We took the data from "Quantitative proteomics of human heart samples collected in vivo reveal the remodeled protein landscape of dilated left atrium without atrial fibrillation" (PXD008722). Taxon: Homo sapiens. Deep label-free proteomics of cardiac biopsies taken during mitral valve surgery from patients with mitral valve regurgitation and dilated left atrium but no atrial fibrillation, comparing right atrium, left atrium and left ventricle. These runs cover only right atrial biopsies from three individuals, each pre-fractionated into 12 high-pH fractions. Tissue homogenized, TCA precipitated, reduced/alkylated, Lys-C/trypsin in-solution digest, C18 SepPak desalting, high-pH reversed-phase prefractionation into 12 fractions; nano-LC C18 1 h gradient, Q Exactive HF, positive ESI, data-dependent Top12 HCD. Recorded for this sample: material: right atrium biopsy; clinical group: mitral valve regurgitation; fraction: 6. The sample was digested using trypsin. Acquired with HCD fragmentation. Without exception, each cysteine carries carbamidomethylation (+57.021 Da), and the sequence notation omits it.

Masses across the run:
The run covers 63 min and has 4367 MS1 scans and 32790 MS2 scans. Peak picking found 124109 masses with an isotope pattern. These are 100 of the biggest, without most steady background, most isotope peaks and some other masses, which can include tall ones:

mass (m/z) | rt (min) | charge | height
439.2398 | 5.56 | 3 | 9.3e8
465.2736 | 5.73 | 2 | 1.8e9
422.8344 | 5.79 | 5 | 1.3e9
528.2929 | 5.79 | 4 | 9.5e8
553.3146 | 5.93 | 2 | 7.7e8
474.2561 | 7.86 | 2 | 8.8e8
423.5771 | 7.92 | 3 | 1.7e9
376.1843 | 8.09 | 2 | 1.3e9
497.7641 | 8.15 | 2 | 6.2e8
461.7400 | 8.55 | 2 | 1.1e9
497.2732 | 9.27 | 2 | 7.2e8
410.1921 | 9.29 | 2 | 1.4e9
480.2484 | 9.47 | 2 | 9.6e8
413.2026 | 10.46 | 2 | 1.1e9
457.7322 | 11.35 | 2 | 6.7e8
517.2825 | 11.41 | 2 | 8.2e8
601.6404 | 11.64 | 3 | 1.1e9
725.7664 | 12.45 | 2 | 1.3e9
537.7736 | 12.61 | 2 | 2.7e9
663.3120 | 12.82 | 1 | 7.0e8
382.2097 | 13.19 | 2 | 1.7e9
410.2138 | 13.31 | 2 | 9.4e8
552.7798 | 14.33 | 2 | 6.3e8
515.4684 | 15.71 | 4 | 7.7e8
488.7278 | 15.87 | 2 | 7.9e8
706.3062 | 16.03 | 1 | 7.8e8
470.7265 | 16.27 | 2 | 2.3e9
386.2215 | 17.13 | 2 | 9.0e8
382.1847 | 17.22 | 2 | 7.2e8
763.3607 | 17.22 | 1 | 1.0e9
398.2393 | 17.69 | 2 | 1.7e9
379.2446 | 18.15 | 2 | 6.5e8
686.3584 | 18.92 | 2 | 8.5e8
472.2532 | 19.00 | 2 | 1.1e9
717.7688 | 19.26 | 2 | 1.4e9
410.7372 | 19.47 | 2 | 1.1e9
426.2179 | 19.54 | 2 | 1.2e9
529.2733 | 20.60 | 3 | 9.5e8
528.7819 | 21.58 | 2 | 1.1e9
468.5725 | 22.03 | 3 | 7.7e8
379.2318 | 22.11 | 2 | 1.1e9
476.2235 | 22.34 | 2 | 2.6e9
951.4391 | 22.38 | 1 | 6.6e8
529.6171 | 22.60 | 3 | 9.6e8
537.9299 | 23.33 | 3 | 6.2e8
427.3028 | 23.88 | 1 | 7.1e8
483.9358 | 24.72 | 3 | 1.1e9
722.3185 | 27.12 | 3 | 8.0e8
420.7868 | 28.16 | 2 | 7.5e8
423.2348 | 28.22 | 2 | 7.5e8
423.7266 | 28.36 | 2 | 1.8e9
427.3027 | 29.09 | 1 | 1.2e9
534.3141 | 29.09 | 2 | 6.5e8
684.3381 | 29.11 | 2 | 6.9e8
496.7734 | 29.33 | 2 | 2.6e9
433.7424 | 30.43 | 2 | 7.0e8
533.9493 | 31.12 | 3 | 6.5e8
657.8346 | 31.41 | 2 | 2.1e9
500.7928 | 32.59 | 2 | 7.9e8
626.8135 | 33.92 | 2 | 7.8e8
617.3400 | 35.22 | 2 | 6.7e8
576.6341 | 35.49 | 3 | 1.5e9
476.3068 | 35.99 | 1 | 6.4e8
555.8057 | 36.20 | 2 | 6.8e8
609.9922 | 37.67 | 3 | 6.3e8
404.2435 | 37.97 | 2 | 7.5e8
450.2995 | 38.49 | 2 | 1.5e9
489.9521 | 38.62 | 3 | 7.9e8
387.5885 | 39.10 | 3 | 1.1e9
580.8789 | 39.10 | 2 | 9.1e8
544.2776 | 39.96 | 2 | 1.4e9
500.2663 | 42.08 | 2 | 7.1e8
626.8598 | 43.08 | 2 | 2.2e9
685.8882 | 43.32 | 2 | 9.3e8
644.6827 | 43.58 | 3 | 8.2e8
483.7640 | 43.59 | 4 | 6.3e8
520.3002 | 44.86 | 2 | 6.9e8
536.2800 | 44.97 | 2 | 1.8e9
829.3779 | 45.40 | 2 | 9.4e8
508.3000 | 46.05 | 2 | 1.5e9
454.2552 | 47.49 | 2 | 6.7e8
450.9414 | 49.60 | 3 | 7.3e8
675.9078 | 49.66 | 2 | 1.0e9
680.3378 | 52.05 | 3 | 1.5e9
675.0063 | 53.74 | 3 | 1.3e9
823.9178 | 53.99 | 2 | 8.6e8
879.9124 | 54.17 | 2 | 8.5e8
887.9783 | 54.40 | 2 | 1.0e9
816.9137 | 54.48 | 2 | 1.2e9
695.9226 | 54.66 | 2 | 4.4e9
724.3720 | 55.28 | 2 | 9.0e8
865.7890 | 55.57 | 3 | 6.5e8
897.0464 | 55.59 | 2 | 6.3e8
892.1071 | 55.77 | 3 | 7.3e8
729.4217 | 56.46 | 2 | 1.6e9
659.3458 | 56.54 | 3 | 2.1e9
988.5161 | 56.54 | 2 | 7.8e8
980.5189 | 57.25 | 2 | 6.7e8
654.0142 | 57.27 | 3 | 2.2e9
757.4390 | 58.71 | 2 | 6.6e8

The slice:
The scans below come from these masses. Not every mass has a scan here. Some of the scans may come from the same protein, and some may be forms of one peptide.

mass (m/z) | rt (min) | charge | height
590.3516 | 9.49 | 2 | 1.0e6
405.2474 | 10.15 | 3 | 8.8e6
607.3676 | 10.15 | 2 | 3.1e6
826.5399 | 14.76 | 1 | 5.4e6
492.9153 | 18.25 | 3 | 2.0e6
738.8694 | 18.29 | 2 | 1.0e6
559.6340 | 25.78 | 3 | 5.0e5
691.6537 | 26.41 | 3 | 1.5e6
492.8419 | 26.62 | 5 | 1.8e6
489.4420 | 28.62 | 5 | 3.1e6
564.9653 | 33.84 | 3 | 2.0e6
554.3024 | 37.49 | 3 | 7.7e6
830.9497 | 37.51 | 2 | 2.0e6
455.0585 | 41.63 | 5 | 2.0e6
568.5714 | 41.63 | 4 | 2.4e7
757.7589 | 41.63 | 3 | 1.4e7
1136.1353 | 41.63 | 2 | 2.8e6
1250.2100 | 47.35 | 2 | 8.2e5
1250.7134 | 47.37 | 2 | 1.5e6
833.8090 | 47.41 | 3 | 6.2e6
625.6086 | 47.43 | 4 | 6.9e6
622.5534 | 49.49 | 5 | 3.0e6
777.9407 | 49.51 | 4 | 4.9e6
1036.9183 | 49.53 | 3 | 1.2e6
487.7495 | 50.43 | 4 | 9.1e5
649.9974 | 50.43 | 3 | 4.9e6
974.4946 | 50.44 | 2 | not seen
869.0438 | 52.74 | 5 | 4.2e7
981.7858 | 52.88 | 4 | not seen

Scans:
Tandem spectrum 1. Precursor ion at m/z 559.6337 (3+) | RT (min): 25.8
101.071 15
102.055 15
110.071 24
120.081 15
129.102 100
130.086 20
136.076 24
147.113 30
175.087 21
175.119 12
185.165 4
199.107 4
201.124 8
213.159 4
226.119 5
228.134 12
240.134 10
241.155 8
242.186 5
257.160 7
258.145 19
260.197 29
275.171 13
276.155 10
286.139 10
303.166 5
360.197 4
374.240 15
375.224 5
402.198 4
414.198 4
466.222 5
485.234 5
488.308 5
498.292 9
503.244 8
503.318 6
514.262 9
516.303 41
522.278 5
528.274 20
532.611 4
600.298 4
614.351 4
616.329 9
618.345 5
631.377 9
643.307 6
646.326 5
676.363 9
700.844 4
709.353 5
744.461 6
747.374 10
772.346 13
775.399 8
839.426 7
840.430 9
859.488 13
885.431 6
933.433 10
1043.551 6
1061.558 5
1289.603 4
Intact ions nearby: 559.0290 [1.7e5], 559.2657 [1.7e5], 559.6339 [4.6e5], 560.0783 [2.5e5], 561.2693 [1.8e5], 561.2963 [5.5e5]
Likeliest peptide: KSADTLW[Oxidation]DIQKDLK [good, 90%]
Source protein: L-lactate dehydrogenase B chain (LDHB, P07195)
Fragment matches:
101.071	imm. Q
129.102	y1-18
130.086	y1-17
147.113	y1
199.107	b2-17
242.186	y2-18
260.197	y2
375.224	y3
402.198	b4
485.234	b5-18
503.244	b5
503.318	y4
522.278	y8-18^2+
614.351	y5-17
616.329	b6
631.377	y5
700.844	b12-17^2+
709.353	b12^2+
744.461	y6
859.488	y7
933.433	b8
1043.551	y8-18
1061.558	y8

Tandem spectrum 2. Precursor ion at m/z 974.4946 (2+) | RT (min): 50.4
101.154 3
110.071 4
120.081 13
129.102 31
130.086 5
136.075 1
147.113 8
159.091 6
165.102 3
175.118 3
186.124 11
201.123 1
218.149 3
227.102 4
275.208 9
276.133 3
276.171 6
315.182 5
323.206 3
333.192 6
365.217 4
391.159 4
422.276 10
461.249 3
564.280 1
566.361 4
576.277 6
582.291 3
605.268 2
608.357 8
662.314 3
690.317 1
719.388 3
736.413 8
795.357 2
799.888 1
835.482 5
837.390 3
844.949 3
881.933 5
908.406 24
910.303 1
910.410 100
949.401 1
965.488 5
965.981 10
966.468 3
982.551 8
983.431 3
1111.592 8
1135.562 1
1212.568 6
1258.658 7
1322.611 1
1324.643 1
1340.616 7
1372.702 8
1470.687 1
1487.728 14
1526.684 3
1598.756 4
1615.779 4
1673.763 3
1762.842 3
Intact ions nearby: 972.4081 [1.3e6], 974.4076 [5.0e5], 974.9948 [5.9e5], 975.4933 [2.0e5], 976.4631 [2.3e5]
Likeliest peptide: GKFQDNFEFVQWFKK [firm, 99%]
Source protein: Microtubule-associated protein RP/EB family member 1 (MAPRE1, Q15691)
Fragment matches:
120.081	imm. F
129.102	y1-18
130.086	y1-17
147.113	y1
159.091	imm. W
186.124	b2
275.208	y2
276.133	FQ internal
276.171	KF internal
315.182	b3-18
333.192	b3
391.159	FQD internal
422.276	y3
461.249	b4
576.277	b5
608.357	y4
690.317	b6
719.388	y5-17
736.413	y5
799.888	y12-17^2+
835.482	y6
837.390	b7
881.933	y13^2+
949.401	b8-17
965.488	prec-18^2+
965.981	prec-17^2+
982.551	y7
1111.592	y8
1212.568	b10
1258.658	y9
1322.611	b11-18
1340.616	b11
1372.702	y10
1470.687	y11-17
1487.728	y11
1598.756	y12-17
1615.779	y12
1673.763	b13
1762.842	y13

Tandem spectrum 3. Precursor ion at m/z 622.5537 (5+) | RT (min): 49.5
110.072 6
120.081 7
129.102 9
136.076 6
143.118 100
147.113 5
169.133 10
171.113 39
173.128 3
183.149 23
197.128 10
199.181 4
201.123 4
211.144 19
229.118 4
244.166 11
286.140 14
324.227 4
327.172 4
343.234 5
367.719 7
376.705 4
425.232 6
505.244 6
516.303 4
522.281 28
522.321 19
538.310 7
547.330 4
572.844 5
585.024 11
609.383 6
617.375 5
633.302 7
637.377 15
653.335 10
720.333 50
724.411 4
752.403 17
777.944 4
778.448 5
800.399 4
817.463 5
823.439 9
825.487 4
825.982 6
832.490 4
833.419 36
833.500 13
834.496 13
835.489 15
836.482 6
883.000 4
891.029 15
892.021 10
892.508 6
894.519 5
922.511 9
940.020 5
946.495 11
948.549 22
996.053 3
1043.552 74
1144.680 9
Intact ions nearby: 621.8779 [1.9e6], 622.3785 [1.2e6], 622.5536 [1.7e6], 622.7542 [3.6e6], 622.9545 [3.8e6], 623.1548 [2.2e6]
Likeliest peptide: GLDPARVNVPVIGGHAGKTIIPLISQCTPK [good, 90%]
Source protein: Malate dehydrogenase, mitochondrial (MDH2, P40926)
Fragment matches:
110.072	imm. H
129.102	y1-18
143.118	a2
147.113	y1
169.133	VP-28 internal
171.113	b2
173.128	IS-28 internal
183.149	IP-28 internal
197.128	VP internal
201.123	IS internal
211.144	IP internal
229.118	LD internal
244.166	y2
286.140	b3
324.227	IIP internal
343.234	KTI internal
505.244	y4
522.281	y9^2+
538.310	PARVN internal
633.302	y5
637.377	PARVNV internal
720.333	y6
777.944	prec^4+
778.448	y14^2+
823.439	b8
833.419	y7
894.519	a9
922.511	b9
946.495	y8
996.053	y19^2+
1043.552	y9

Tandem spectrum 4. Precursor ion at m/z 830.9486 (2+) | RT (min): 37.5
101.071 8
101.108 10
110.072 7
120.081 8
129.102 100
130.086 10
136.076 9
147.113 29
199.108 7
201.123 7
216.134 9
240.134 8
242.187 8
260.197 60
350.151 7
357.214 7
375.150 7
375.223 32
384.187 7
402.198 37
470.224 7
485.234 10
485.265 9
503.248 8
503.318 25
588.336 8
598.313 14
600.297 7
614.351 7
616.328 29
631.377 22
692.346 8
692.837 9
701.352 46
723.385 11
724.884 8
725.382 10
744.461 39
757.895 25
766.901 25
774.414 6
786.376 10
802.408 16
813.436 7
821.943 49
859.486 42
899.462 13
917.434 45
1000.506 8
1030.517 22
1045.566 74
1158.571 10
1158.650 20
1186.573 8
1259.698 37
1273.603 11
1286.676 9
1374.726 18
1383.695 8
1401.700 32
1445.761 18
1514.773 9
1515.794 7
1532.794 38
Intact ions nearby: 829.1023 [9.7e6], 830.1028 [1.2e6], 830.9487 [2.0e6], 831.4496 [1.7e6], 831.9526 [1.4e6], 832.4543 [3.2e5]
Compared with scan 1, this peptide measures about 16.00 Da lighter. The peaks in common include that scan's b6, y1, y2, y3, y4, y5, y6 and y7. Moved by the same mass, divided by the ion's charge: scan 1's b8 to 917.434, b12^2+ to 701.352, y8 to 1045.566.
Likeliest peptide: KSADTLWDIQKDLK [firm, 99%]
Source protein: L-lactate dehydrogenase B chain (LDHB, P07195)
Fragment matches:
101.071	imm. Q
101.108	a1
129.102	y1-18
130.086	y1-17
147.113	y1
199.108	b2-17
216.134	b2
242.187	y2-18
260.197	y2
357.214	y3-18
375.150	SADT internal
375.223	y3
384.187	b4-18
402.198	b4
485.234	b5-18
503.248	b5
503.318	y4
588.336	a6
598.313	b6-18
614.351	y5-17
616.328	b6
631.377	y5
692.346	b12-18^2+
692.837	b12-17^2+
701.352	b12^2+
723.385	y12^2+
744.461	y6
757.895	b13^2+
766.901	y13^2+
774.414	a7
802.408	b7
821.943	prec-18^2+
859.486	y7
917.434	b8
1030.517	b9
1045.566	y8
1158.571	b10
1158.650	y9
1259.698	y10
1286.676	b11
1374.726	y11
1383.695	b12-18
1401.700	b12
1445.761	y12
1514.773	b13
1532.794	y13

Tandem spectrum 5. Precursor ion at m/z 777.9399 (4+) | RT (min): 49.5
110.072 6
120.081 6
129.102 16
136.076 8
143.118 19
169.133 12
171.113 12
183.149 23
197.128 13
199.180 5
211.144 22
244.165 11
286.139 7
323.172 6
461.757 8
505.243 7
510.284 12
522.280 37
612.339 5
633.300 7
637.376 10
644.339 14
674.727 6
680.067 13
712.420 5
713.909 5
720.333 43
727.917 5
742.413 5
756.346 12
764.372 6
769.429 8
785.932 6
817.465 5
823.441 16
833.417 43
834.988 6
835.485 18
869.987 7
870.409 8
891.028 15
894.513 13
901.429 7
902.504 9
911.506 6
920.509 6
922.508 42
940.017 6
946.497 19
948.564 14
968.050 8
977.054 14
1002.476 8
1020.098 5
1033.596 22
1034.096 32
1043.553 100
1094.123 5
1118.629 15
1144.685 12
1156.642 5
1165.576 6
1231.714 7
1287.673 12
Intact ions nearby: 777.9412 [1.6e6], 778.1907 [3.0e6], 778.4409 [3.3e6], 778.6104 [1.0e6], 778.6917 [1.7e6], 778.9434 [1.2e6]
Same neutral mass as scan 3, at another charge and at about the same time. The peaks in common include that scan's y2, y4, y5, y6, y7, y8, y9 and y9^2+.
Likeliest peptide: GLDPARVNVPVIGGHAGKTIIPLISQCTPK [firm, 99%]
Source protein: Malate dehydrogenase, mitochondrial (MDH2, P40926)
Fragment matches:
110.072	imm. H
129.102	y1-18
143.118	a2
169.133	VP-28 internal
171.113	b2
183.149	IP-28 internal
197.128	VP internal
211.144	IP internal
244.165	y2
286.139	b3
461.757	b9^2+
505.243	y4
510.284	b10^2+
522.280	y9^2+
633.300	y5
637.376	PARVNV internal
720.333	y6
823.441	b8
833.417	y7
869.987	b18^2+
894.513	a9
911.506	b19-18^2+
920.509	b19^2+
922.508	b9
946.497	y8
968.050	b20-18^2+
977.054	b20^2+
1033.596	b21^2+
1034.096	b21^2+ isotope
1043.553	y9
1094.123	y21^2+
1118.629	b11
1156.642	y10
1231.714	b12

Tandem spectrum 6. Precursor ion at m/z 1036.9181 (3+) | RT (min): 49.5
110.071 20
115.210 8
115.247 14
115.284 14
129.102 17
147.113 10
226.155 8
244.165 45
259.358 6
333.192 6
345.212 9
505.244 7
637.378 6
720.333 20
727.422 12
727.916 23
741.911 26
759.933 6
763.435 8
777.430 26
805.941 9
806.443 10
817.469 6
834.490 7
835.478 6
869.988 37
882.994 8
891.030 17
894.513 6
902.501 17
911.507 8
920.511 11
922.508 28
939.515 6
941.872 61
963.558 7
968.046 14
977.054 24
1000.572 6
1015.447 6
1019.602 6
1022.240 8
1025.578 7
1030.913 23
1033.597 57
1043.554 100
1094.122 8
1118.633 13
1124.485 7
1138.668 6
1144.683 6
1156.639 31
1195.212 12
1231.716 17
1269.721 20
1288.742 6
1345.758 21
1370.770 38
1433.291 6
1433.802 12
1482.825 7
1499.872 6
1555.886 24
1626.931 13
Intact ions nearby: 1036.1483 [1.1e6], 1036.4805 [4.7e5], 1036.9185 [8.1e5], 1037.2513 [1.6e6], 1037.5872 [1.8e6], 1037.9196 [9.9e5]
The same neutral mass as scan 3, in a different charge state and at about the same time. The peaks in common include scan 3's b9, y1, y2, y4, y6 and y9.
Likeliest peptide: GLDPARVNVPVIGGHAGKTIIPLISQCTPK [firm, 99%]
Source protein: Malate dehydrogenase, mitochondrial (MDH2, P40926)
Fragment matches:
110.071	imm. H
129.102	y1-18
147.113	y1
226.155	y2-18
244.165	y2
345.212	y3
505.244	y4
637.378	PARVNV internal
720.333	y6
741.911	b15^2+
777.430	b16^2+
805.941	b17^2+
806.443	b17^2+ isotope
869.988	b18^2+
894.513	a9
911.507	b19-18^2+
920.511	b19^2+
922.508	b9
939.515	y18^2+
941.872	y27^3+
968.046	b20-18^2+
977.054	b20^2+
1030.913	prec-18^3+
1033.597	b21^2+
1043.554	y9
1094.122	y21^2+
1118.633	b11
1138.668	b23^2+
1156.639	y10
1195.212	b24^2+
1231.716	b12
1269.721	y11
1288.742	b13
1345.758	b14
1370.770	y12
1433.291	b28^2+
1433.802	b28^2+ isotope
1482.825	b15
1555.886	y14
1626.931	y15

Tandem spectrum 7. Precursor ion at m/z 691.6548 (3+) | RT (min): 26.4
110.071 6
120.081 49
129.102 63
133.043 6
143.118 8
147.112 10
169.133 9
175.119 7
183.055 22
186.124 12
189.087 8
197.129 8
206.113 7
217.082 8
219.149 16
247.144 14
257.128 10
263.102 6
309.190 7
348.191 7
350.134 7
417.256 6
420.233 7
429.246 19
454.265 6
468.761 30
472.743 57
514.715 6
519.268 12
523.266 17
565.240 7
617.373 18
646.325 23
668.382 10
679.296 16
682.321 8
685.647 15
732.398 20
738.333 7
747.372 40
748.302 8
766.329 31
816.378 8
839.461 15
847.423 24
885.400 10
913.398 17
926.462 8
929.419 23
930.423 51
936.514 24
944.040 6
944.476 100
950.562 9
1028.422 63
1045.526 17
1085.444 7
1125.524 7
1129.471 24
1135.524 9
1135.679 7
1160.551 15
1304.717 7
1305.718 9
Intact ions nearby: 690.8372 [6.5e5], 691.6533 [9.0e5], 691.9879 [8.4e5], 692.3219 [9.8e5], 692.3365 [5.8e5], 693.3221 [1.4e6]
Likeliest peptide: GRGTFCSFDTPDDSIRNK [firm, 99%]
Source protein: 4-aminobutyrate aminotransferase, mitochondrial (ABAT, P80404)
Fragment matches:
120.081	imm. F
129.102	y1-18
133.043	imm. C(cam)
147.112	y1
189.087	DT-28 internal
217.082	DT internal
263.102	FD internal
309.190	y5^2+
350.134	SFD internal
417.256	y3
472.743	y8^2+
514.715	b9^2+
519.268	b5
523.266	y9^2+
565.240	b10^2+
617.373	y5
679.296	b6
685.647	prec-18^3+
732.398	y6
738.333	a7
766.329	b7
847.423	y7
885.400	a8
913.398	b8
926.462	y8-18
944.476	y8
1028.422	b9
1045.526	y9
1129.471	b10
1160.551	y10

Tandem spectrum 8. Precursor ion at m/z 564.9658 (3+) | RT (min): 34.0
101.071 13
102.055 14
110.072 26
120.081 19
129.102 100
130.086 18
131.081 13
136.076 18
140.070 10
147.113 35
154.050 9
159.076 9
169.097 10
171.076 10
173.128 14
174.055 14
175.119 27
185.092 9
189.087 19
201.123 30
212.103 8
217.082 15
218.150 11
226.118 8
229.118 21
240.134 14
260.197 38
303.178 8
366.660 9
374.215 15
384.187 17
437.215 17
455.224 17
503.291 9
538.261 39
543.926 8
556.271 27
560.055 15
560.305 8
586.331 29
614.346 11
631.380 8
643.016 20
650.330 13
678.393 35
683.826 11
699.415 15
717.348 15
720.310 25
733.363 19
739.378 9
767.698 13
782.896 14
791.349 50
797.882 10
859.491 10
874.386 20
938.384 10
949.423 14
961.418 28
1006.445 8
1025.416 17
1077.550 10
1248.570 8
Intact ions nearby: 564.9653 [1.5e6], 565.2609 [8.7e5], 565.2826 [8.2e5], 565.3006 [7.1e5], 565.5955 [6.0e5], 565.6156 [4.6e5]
Relative to scan 4, this peptide measures about 31.99 Da heavier. The peaks in common include scan 4's y1, y2, y5 and y7. Moved by the same mass, divided by the ion's charge: that scan's b8 to 949.423, b12^2+ to 717.348, y8 to 1077.550, y12^2+ to 739.378, y13^2+ to 782.896.
Likeliest peptide: KSADTLW[Dioxidation]DIQKDLK [good, 90%]
Source protein: L-lactate dehydrogenase B chain (LDHB, P07195)
Fragment matches:
101.071	imm. Q
129.102	y1-18
130.086	y1-17
147.113	y1
260.197	y2
384.187	b4-18
614.346	y5-17
631.380	y5
717.348	b12^2+
739.378	y12^2+
782.896	y13^2+
859.491	y7
949.423	b8
1077.550	y8

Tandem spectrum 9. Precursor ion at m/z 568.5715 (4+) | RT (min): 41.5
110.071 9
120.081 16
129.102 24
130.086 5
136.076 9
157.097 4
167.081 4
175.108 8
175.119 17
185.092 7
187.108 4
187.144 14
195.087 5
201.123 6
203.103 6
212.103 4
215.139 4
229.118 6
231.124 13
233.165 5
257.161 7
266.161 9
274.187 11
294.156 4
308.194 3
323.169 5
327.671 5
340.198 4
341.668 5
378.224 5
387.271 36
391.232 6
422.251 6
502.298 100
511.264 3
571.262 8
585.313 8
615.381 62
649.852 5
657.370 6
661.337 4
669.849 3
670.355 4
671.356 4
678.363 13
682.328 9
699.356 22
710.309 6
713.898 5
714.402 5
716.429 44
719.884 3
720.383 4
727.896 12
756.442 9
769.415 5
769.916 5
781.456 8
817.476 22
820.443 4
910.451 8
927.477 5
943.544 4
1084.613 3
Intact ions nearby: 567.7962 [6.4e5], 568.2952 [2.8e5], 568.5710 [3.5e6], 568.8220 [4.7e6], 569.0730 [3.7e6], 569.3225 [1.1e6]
Likeliest peptide: KHGVYNPNKIFGVTTLDIVR [firm, 99%]
Source protein: Malate dehydrogenase, mitochondrial (MDH2, P40926)
Fragment matches:
110.071	imm. H
120.081	imm. F
129.102	GV-28 internal
136.076	imm. Y
157.097	GV internal
175.108	TT-28 internal
175.119	y1
185.092	TT-18 internal
187.144	TL-28 internal
195.087	HG internal
201.123	VT internal
203.103	TT internal
212.103	NP internal
215.139	TL internal
229.118	LD internal
257.161	y2-17
266.161	b2
274.187	y2
294.156	HGV internal
308.194	y5^2+
340.198	PNK internal
341.668	b6-17^2+
387.271	y3
422.251	b4
502.298	y4
511.264	b9-17^2+
585.313	b5
615.381	y5
649.852	b11^2+
657.370	PNKIFG internal
669.849	b12-17^2+
670.355	b12-17^2+ isotope
671.356	a6
678.363	b12^2+
682.328	b6-17
699.356	b6
716.429	y6
727.896	b13^2+
769.415	b14-18^2+
769.916	b14-18^2+ isotope
817.476	y7
910.451	b8

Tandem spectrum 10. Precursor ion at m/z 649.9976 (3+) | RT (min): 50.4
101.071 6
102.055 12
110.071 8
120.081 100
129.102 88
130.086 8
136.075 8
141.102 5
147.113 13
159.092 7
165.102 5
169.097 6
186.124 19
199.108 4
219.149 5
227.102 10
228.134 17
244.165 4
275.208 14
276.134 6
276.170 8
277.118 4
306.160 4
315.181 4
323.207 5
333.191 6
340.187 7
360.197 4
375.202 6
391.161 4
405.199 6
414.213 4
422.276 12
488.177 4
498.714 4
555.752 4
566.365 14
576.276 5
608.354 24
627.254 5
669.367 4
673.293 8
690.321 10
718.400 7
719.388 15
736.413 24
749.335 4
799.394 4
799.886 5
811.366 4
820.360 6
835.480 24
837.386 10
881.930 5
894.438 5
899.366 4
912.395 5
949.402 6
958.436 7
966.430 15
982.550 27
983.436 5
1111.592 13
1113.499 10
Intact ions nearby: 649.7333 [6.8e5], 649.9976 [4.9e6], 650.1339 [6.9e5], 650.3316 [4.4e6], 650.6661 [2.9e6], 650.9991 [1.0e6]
Same neutral mass as scan 2, at another charge and at about the same time. The peaks in common include that scan's y2, y3, y4, y5, y6, y7, y8 and y13^2+.
Likeliest peptide: GKFQDNFEFVQWFKK [firm, 99%]
Source protein: Microtubule-associated protein RP/EB family member 1 (MAPRE1, Q15691)
Fragment matches:
101.071	imm. Q
102.055	imm. E
120.081	imm. F
129.102	y1-18
130.086	y1-17
147.113	y1
159.092	imm. W
169.097	b2-17
186.124	b2
228.134	VQ internal
275.208	y2
276.134	FQ internal
276.170	KF internal
277.118	FE internal
315.181	b3-18
333.191	b3
360.197	y5-17^2+
375.202	FVQ internal
391.161	FQD internal
414.213	VQW internal
422.276	y3
576.276	b5
608.354	y4
673.293	b6-17
690.321	b6
719.388	y5-17
736.413	y5
799.394	y12-18^2+
799.886	y12-17^2+
820.360	b7-17
835.480	y6
837.386	b7
881.930	y13^2+
949.402	b8-17
966.430	b8
982.550	y7
1111.592	y8
1113.499	b9

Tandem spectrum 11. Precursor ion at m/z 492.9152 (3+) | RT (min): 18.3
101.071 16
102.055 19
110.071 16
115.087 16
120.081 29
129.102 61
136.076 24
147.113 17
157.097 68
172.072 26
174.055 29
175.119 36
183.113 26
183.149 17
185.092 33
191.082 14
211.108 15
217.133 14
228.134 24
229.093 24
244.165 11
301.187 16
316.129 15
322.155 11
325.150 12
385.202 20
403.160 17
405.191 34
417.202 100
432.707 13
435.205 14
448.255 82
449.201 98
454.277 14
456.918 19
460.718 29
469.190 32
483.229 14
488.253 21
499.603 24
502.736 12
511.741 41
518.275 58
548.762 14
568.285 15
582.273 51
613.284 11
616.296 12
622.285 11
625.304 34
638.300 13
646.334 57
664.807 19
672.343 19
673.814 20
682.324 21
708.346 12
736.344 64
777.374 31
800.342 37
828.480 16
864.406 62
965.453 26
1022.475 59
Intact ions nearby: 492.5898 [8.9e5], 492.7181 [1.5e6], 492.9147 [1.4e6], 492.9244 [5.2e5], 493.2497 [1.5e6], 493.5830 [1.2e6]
Likeliest peptide: LNGGLGTSMGCKGPK [firm, 99%]
Source protein: UTP--glucose-1-phosphate uridylyltransferase (UGP2, Q16851)
Fragment matches:
129.102	y1-18
147.113	y1
211.108	b2-17
228.134	b2
229.093	NGG internal
244.165	y2
301.187	y3
325.150	b4-17
417.202	y13^3+
432.707	y8^2+
483.229	y9^2+
502.736	y10-18^2+
511.741	y10^2+
568.285	y11^2+
616.296	y13-18^2+
625.304	y13^2+
646.334	y6
673.814	y14-17^2+
682.324	y14^2+
777.374	y7
864.406	y8
965.453	y9
1022.475	y10

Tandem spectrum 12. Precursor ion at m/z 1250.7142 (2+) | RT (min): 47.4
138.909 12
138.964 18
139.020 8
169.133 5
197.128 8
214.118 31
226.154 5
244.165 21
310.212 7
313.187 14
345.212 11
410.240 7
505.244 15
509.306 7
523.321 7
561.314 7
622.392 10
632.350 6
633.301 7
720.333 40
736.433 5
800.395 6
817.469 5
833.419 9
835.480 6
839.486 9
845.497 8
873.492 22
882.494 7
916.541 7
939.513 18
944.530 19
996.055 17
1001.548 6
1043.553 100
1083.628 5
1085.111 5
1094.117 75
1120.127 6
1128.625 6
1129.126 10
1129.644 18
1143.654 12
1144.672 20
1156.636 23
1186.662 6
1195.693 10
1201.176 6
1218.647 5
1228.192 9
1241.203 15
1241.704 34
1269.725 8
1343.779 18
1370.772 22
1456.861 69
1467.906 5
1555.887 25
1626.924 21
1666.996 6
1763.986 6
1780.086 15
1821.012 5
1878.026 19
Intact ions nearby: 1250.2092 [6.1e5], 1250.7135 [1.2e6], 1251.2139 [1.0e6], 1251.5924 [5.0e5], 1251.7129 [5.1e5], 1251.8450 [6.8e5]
Likeliest peptide: VNVPVIGGHAGKTIIPLISQCTPK at M+1 [firm, 99%]
Source protein: Malate dehydrogenase, mitochondrial (MDH2, P40926)
Fragment matches:
169.133	VP-28 internal
197.128	VP internal
214.118	b2
226.154	y2-18
244.165	y2
310.212	PVI internal
313.187	b3
345.212	y3
410.240	b4
505.244	y4
509.306	b5
561.314	PVIGGH internal
622.392	b6
633.301	y5
720.333	y6
736.433	b8
833.419	y7
845.497	a9
873.492	b9
882.494	y16^2+
916.541	a10
939.513	y18^2+
944.530	b10
996.055	y19^2+
1001.548	b11
1043.553	y9
1085.111	y21-18^2+
1094.117	y21^2+
1128.625	b22^2+
1129.126	b22^2+ isotope
1129.644	b12
1143.654	y22^2+
1156.636	y10
1241.203	prec-18^2+
1241.704	prec-17^2+
1269.725	y11
1343.779	b14
1370.772	y12
1456.861	b15
1555.887	y14
1626.924	y15
1666.996	b17
1763.986	y16
1780.086	b18
1821.012	y17
1878.026	y18

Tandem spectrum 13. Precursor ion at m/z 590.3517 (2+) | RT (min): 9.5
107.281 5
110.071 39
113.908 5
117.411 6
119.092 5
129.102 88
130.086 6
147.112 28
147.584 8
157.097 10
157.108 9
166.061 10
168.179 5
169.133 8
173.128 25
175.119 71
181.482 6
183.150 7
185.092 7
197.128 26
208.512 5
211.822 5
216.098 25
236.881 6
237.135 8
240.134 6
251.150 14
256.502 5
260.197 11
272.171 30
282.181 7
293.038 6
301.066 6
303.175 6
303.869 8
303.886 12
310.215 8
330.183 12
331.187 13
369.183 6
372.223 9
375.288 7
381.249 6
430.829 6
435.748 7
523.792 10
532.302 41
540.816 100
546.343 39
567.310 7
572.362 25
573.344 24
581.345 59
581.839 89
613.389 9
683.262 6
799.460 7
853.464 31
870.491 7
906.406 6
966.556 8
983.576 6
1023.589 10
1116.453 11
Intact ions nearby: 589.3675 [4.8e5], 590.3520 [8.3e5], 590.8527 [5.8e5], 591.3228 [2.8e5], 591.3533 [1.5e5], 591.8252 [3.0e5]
Likeliest peptide: VPLAGEGRKPR [firm, 99%]
Source protein: Large ribosomal subunit protein bL9m (MRPL9, Q9BYD2)
Fragment matches:
157.108	y1-18
169.133	a2
175.119	y1
197.128	b2
272.171	y2
282.181	PLA internal
310.215	b3
381.249	b4
435.748	y8^2+
532.302	y10-17^2+
540.816	y10^2+
567.310	b6
581.345	prec-18^2+
581.839	prec-17^2+
613.389	y5
799.460	y7
853.464	y8-17
870.491	y8
983.576	y9

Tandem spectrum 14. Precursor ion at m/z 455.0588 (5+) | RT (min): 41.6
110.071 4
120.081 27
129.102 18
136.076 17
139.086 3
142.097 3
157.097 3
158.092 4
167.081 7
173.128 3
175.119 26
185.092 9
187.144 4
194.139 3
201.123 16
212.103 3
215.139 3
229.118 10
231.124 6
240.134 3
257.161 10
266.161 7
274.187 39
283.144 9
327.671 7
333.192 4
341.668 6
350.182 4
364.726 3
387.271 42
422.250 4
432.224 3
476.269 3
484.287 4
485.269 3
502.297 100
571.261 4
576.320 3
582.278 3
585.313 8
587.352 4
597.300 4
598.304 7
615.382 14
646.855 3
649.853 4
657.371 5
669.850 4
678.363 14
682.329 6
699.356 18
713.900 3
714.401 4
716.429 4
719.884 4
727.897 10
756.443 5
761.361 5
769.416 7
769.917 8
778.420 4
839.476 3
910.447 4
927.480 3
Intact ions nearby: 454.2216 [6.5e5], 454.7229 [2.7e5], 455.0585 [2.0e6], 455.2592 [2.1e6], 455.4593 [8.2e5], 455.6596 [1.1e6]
Same neutral mass as scan 9, at another charge and at about the same time. Shared peaks include scan 9's b12^2+, b13^2+, y1, y2, y3, y4, y5 and y6.
Likeliest peptide: KHGVYNPNKIFGVTTLDIVR [firm, 99%]
Source protein: Malate dehydrogenase, mitochondrial (MDH2, P40926)
Fragment matches:
110.071	imm. H
120.081	imm. F
129.102	GV-28 internal
136.076	imm. Y
157.097	GV internal
158.092	y1-17
173.128	VT-28 internal
175.119	y1
187.144	TL-28 internal
194.139	y3^2+
201.123	VT internal
212.103	NP internal
215.139	TL internal
229.118	LD internal
257.161	y2-17
266.161	b2
274.187	y2
341.668	b6-17^2+
350.182	b6^2+
387.271	y3
422.250	b4
484.287	y4-18
485.269	y4-17
502.297	y4
576.320	b10^2+
585.313	b5
615.382	y5
649.853	b11^2+
657.371	PNKIFG internal
669.850	b12-17^2+
678.363	b12^2+
682.329	b6-17
699.356	b6
716.429	y6
727.897	b13^2+
769.416	b14-18^2+
769.917	b14-18^2+ isotope
778.420	b14^2+
910.447	b8

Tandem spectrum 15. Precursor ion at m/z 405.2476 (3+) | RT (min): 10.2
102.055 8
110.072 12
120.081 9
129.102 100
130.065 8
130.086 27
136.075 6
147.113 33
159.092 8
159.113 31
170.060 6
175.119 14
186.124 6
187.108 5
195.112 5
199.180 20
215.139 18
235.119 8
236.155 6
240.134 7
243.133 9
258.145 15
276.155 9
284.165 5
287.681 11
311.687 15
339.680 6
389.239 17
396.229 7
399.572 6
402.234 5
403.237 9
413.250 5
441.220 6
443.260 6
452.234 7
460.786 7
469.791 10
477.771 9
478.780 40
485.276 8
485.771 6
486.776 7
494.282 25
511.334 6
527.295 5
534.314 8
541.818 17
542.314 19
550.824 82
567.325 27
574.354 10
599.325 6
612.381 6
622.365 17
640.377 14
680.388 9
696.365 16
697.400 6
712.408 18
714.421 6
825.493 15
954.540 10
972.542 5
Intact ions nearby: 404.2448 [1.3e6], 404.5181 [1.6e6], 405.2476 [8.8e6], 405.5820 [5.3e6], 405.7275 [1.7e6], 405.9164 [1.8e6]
Likeliest peptide: LLRQEGKLEK [firm, 99%]
Source protein: Large ribosomal subunit protein bL9m (MRPL9, Q9BYD2)
Fragment matches:
102.055	imm. E
129.102	y1-18
130.086	y1-17
147.113	y1
186.124	GK internal
199.180	a2
215.139	LE-28 internal
243.133	LE internal
258.145	y2-18
276.155	y2
287.681	y5^2+
311.687	b5-18^2+
389.239	y3
399.572	prec-17^3+
413.250	b7^2+
460.786	b8-18^2+
469.791	b8^2+
485.276	y8-18^2+
485.771	y8-17^2+
494.282	y8^2+
511.334	b4
527.295	LRQE internal
534.314	b9^2+
541.818	y9-18^2+
542.314	y9-17^2+
550.824	y9^2+
574.354	y5
612.381	a5
622.365	b5-18
640.377	b5
697.400	b6
825.493	b7

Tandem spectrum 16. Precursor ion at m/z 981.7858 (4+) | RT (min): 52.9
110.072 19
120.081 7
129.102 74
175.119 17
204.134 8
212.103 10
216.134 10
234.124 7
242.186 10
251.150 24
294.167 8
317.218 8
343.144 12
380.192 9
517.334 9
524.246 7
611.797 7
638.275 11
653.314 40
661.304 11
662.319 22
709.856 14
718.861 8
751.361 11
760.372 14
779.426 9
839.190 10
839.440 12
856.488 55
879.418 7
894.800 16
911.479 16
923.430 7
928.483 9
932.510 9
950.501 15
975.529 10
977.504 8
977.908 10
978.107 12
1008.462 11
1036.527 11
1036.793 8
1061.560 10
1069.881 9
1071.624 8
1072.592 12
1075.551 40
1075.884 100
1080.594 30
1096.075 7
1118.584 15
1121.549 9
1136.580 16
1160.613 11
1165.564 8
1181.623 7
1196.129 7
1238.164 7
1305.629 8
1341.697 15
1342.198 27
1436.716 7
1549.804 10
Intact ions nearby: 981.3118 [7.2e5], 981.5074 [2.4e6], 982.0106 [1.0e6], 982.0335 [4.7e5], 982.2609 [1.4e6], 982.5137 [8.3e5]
Likeliest peptide: EKLIAPVAEEEATVPNNKITVVGVGQVGM[Oxidation]ACAISILGK at M+2 [tentative, 60%]
Source protein: L-lactate dehydrogenase B chain (LDHB, P07195), if the peptide is right
Fragment matches:
129.102	y1-18
204.134	y2
317.218	y3
517.334	y5
1080.594	b10
1136.580	y11

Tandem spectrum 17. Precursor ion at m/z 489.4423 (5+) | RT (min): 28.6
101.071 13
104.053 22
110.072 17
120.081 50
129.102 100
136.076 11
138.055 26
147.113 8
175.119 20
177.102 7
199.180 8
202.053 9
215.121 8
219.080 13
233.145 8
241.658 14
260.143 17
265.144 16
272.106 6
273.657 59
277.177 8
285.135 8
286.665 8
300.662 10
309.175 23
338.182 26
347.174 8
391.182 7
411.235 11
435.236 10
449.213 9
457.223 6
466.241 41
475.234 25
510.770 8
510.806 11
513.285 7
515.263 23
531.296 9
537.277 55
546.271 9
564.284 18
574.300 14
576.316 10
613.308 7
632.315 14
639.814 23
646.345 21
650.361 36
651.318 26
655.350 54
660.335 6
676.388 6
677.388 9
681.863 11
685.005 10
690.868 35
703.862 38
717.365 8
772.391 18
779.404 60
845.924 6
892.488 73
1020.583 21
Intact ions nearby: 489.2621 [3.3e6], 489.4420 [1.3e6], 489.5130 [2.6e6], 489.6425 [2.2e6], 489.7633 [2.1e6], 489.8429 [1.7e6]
Likeliest peptide: KMMTGGFFHKEEFRPNAPYR [firm, 99%]
Source protein: 4-aminobutyrate aminotransferase, mitochondrial (ABAT, P80404)
Fragment matches:
104.053	imm. M
110.072	imm. H
120.081	imm. F
136.076	imm. Y
175.119	y1
260.143	b2
338.182	y2
391.182	b3
435.236	y3
510.770	y8^2+
515.263	y12^3+
564.284	y13^3+
613.308	y14^3+
632.315	y15^3+
639.814	y10^2+
651.318	y16^3+
685.005	y17^3+
703.862	y11^2+
717.365	y6
772.391	y12^2+
845.924	y13^2+

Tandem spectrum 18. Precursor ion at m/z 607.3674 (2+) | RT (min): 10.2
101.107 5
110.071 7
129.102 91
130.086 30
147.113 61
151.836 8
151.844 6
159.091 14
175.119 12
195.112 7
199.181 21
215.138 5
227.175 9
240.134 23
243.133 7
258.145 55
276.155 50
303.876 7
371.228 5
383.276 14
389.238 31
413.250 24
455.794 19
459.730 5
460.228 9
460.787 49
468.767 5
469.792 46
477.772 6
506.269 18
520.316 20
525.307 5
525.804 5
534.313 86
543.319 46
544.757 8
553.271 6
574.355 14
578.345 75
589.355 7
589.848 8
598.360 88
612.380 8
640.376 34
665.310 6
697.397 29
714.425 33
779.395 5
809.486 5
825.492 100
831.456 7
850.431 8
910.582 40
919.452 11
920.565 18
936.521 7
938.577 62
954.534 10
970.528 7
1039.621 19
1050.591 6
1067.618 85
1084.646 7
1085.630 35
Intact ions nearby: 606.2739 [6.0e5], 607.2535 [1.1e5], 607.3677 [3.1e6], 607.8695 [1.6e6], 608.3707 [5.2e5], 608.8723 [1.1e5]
Same neutral mass as scan 15, in a different charge state and at about the same time. Shared peaks include that scan's b7, b7^2+, b8^2+, b9^2+, y1, y2, y3 and y5.
Likeliest peptide: LLRQEGKLEK [firm, 99%]
Source protein: Large ribosomal subunit protein bL9m (MRPL9, Q9BYD2)
Fragment matches:
101.107	imm. K
129.102	y1-18
130.086	y1-17
147.113	y1
199.181	a2
215.138	LE-28 internal
227.175	b2
243.133	LE internal
258.145	y2-18
276.155	y2
371.228	y3-18
383.276	b3
389.238	y3
413.250	b7^2+
460.787	b8-18^2+
469.792	b8^2+
525.307	b9-18^2+
525.804	b9-17^2+
534.313	b9^2+
574.355	y5
598.360	prec-18^2+
612.380	a5
640.376	b5
697.397	b6
825.492	b7
831.456	y7
910.582	a8
920.565	b8-18
938.577	b8
970.528	y8-17
1039.621	a9
1050.591	b9-17
1067.618	b9

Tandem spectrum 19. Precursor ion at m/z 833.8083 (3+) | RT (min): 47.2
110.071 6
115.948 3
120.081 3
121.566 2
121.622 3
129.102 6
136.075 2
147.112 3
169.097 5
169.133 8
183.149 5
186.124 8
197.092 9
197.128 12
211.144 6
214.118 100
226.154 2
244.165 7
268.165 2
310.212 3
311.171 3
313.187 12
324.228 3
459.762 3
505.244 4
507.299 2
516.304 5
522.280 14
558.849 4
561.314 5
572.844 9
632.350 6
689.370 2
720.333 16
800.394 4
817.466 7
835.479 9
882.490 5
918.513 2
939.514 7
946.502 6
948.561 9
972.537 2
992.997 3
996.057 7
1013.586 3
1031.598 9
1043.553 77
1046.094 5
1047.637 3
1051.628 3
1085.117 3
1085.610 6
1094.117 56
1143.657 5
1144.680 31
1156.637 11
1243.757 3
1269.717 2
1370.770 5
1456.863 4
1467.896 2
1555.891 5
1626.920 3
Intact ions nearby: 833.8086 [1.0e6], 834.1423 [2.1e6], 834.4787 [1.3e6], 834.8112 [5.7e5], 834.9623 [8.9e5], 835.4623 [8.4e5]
Against scan 5, this peptide measures about 609.33 Da lighter. Shared peaks include that scan's y2, y4, y6, y8, y9, y9^2+, y10 and y21^2+. Moved by the same mass: that scan's b8 to 214.118 (b2 here), b9 to 313.187 (b3 here).
Likeliest peptide: VNVPVIGGHAGKTIIPLISQCTPK [firm, 99%]
Source protein: Malate dehydrogenase, mitochondrial (MDH2, P40926)
Fragment matches:
110.071	imm. H
129.102	y1-18
147.112	y1
169.133	VP-28 internal
183.149	IP-28 internal
186.124	a2
197.092	b2-17
197.128	VP internal
211.144	IP internal
214.118	b2
226.154	y2-18
244.165	y2
310.212	PVI internal
311.171	NVP internal
313.187	b3
324.228	IIP internal
505.244	y4
522.280	y9^2+
561.314	PVIGGH internal
720.333	y6
882.490	y16^2+
939.514	y18^2+
946.502	y8
996.057	y19^2+
1043.553	y9
1085.117	y21-18^2+
1085.610	y21-17^2+
1094.117	y21^2+
1143.657	y22^2+
1156.637	y10
1269.717	y11
1370.770	y12
1456.863	b15
1555.891	y14
1626.920	y15

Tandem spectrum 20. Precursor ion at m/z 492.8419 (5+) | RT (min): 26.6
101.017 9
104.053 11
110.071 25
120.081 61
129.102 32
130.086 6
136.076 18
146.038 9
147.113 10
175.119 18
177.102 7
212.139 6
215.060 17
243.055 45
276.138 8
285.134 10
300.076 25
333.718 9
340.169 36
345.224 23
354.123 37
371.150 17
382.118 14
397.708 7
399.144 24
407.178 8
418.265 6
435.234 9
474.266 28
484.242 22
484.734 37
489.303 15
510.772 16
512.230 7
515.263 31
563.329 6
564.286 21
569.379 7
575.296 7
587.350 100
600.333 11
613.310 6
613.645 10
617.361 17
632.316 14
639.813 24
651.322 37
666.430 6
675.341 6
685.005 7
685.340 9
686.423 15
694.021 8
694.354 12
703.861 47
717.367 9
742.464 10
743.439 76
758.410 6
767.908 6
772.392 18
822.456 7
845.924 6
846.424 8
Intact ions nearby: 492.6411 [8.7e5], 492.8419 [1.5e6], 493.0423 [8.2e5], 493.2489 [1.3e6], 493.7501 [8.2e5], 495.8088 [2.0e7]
Likeliest peptide: KM[Oxidation]MTGGFFHKEEFRPNAPYR at M+1 [fair, 75%]; or KMM[Oxidation]TGGFFHKEEFRPNAPYR at M+1 [speculative, 25%]
Source protein: 4-aminobutyrate aminotransferase, mitochondrial (ABAT, P80404)
Fragment matches for the leading candidate:
104.053	imm. M
110.071	imm. H
120.081	imm. F
136.076	imm. Y
175.119	y1
212.139	b2-64
276.138	b2
407.178	b3
435.234	y3
510.772	y8^2+
515.263	y12^3+
564.286	y13^3+
575.296	y9^2+
613.310	y14^3+
613.645	y14^3+ isotope
632.316	y15^3+
639.813	y10^2+
651.322	y16^3+
685.005	y17^3+
685.340	y17^3+ isotope
703.861	y11^2+
717.367	y6
772.392	y12^2+
845.924	y13^2+
846.424	y13^2+ isotope

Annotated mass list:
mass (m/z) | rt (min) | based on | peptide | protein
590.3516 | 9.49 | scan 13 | VPLAGEGRKPR | MRPL9
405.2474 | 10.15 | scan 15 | LLRQEGKLEK | MRPL9
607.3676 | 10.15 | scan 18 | LLRQEGKLEK | MRPL9
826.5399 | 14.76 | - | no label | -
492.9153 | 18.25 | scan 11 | LNGGLGTSMGCKGPK | UGP2
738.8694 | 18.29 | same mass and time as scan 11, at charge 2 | LNGGLGTSMGCKGPK | UGP2
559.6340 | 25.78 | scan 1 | KSADTLW[Oxidation]DIQKDLK | LDHB
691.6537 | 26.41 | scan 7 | GRGTFCSFDTPDDSIRNK | ABAT
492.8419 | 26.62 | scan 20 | KM[Oxidation]MTGGFFHKEEFRPNAPYR at M+1 (site uncertain) | ABAT
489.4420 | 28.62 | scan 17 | KMMTGGFFHKEEFRPNAPYR | ABAT
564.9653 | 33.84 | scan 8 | KSADTLW[Dioxidation]DIQKDLK | LDHB
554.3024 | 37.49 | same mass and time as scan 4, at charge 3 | KSADTLWDIQKDLK | LDHB
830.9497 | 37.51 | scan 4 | KSADTLWDIQKDLK | LDHB
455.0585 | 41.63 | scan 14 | KHGVYNPNKIFGVTTLDIVR | MDH2
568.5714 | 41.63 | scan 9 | KHGVYNPNKIFGVTTLDIVR | MDH2
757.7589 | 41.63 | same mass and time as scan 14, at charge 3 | KHGVYNPNKIFGVTTLDIVR | MDH2
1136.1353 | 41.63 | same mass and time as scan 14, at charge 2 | KHGVYNPNKIFGVTTLDIVR | MDH2
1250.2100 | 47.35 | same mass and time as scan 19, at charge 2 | VNVPVIGGHAGKTIIPLISQCTPK | MDH2
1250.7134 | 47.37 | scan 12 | VNVPVIGGHAGKTIIPLISQCTPK at M+1 | MDH2
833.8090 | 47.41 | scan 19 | VNVPVIGGHAGKTIIPLISQCTPK | MDH2
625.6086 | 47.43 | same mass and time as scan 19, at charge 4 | VNVPVIGGHAGKTIIPLISQCTPK | MDH2
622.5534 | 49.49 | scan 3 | GLDPARVNVPVIGGHAGKTIIPLISQCTPK | MDH2
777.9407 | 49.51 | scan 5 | GLDPARVNVPVIGGHAGKTIIPLISQCTPK | MDH2
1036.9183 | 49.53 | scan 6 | GLDPARVNVPVIGGHAGKTIIPLISQCTPK | MDH2
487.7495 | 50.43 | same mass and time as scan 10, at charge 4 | GKFQDNFEFVQWFKK | MAPRE1
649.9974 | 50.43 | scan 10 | GKFQDNFEFVQWFKK | MAPRE1
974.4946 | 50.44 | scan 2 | GKFQDNFEFVQWFKK | MAPRE1
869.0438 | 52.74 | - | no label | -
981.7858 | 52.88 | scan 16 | EKLIAPVAEEEATVPNNKITVVGVGQVGM[Oxidation]ACAISILGK at M+2 (uncertain) | LDHB, if the peptide is right

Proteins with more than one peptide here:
- Scans 3, 5, 6, 9, 12, 14 and 19: 3 peptides of Malate dehydrogenase, mitochondrial (MDH2, P40926). These scans cover residues 157-176 and 186-215 of its 338 residues.
- Scans 7, 17 and 20: 2 peptides of 4-aminobutyrate aminotransferase, mitochondrial (ABAT, P80404). These scans cover residues 358-377 and 435-452 of its 500 residues.
- Scans 13, 15 and 18: 2 peptides of Large ribosomal subunit protein bL9m (MRPL9, Q9BYD2). These scans cover residues 62-72 and 145-154 of its 267 residues.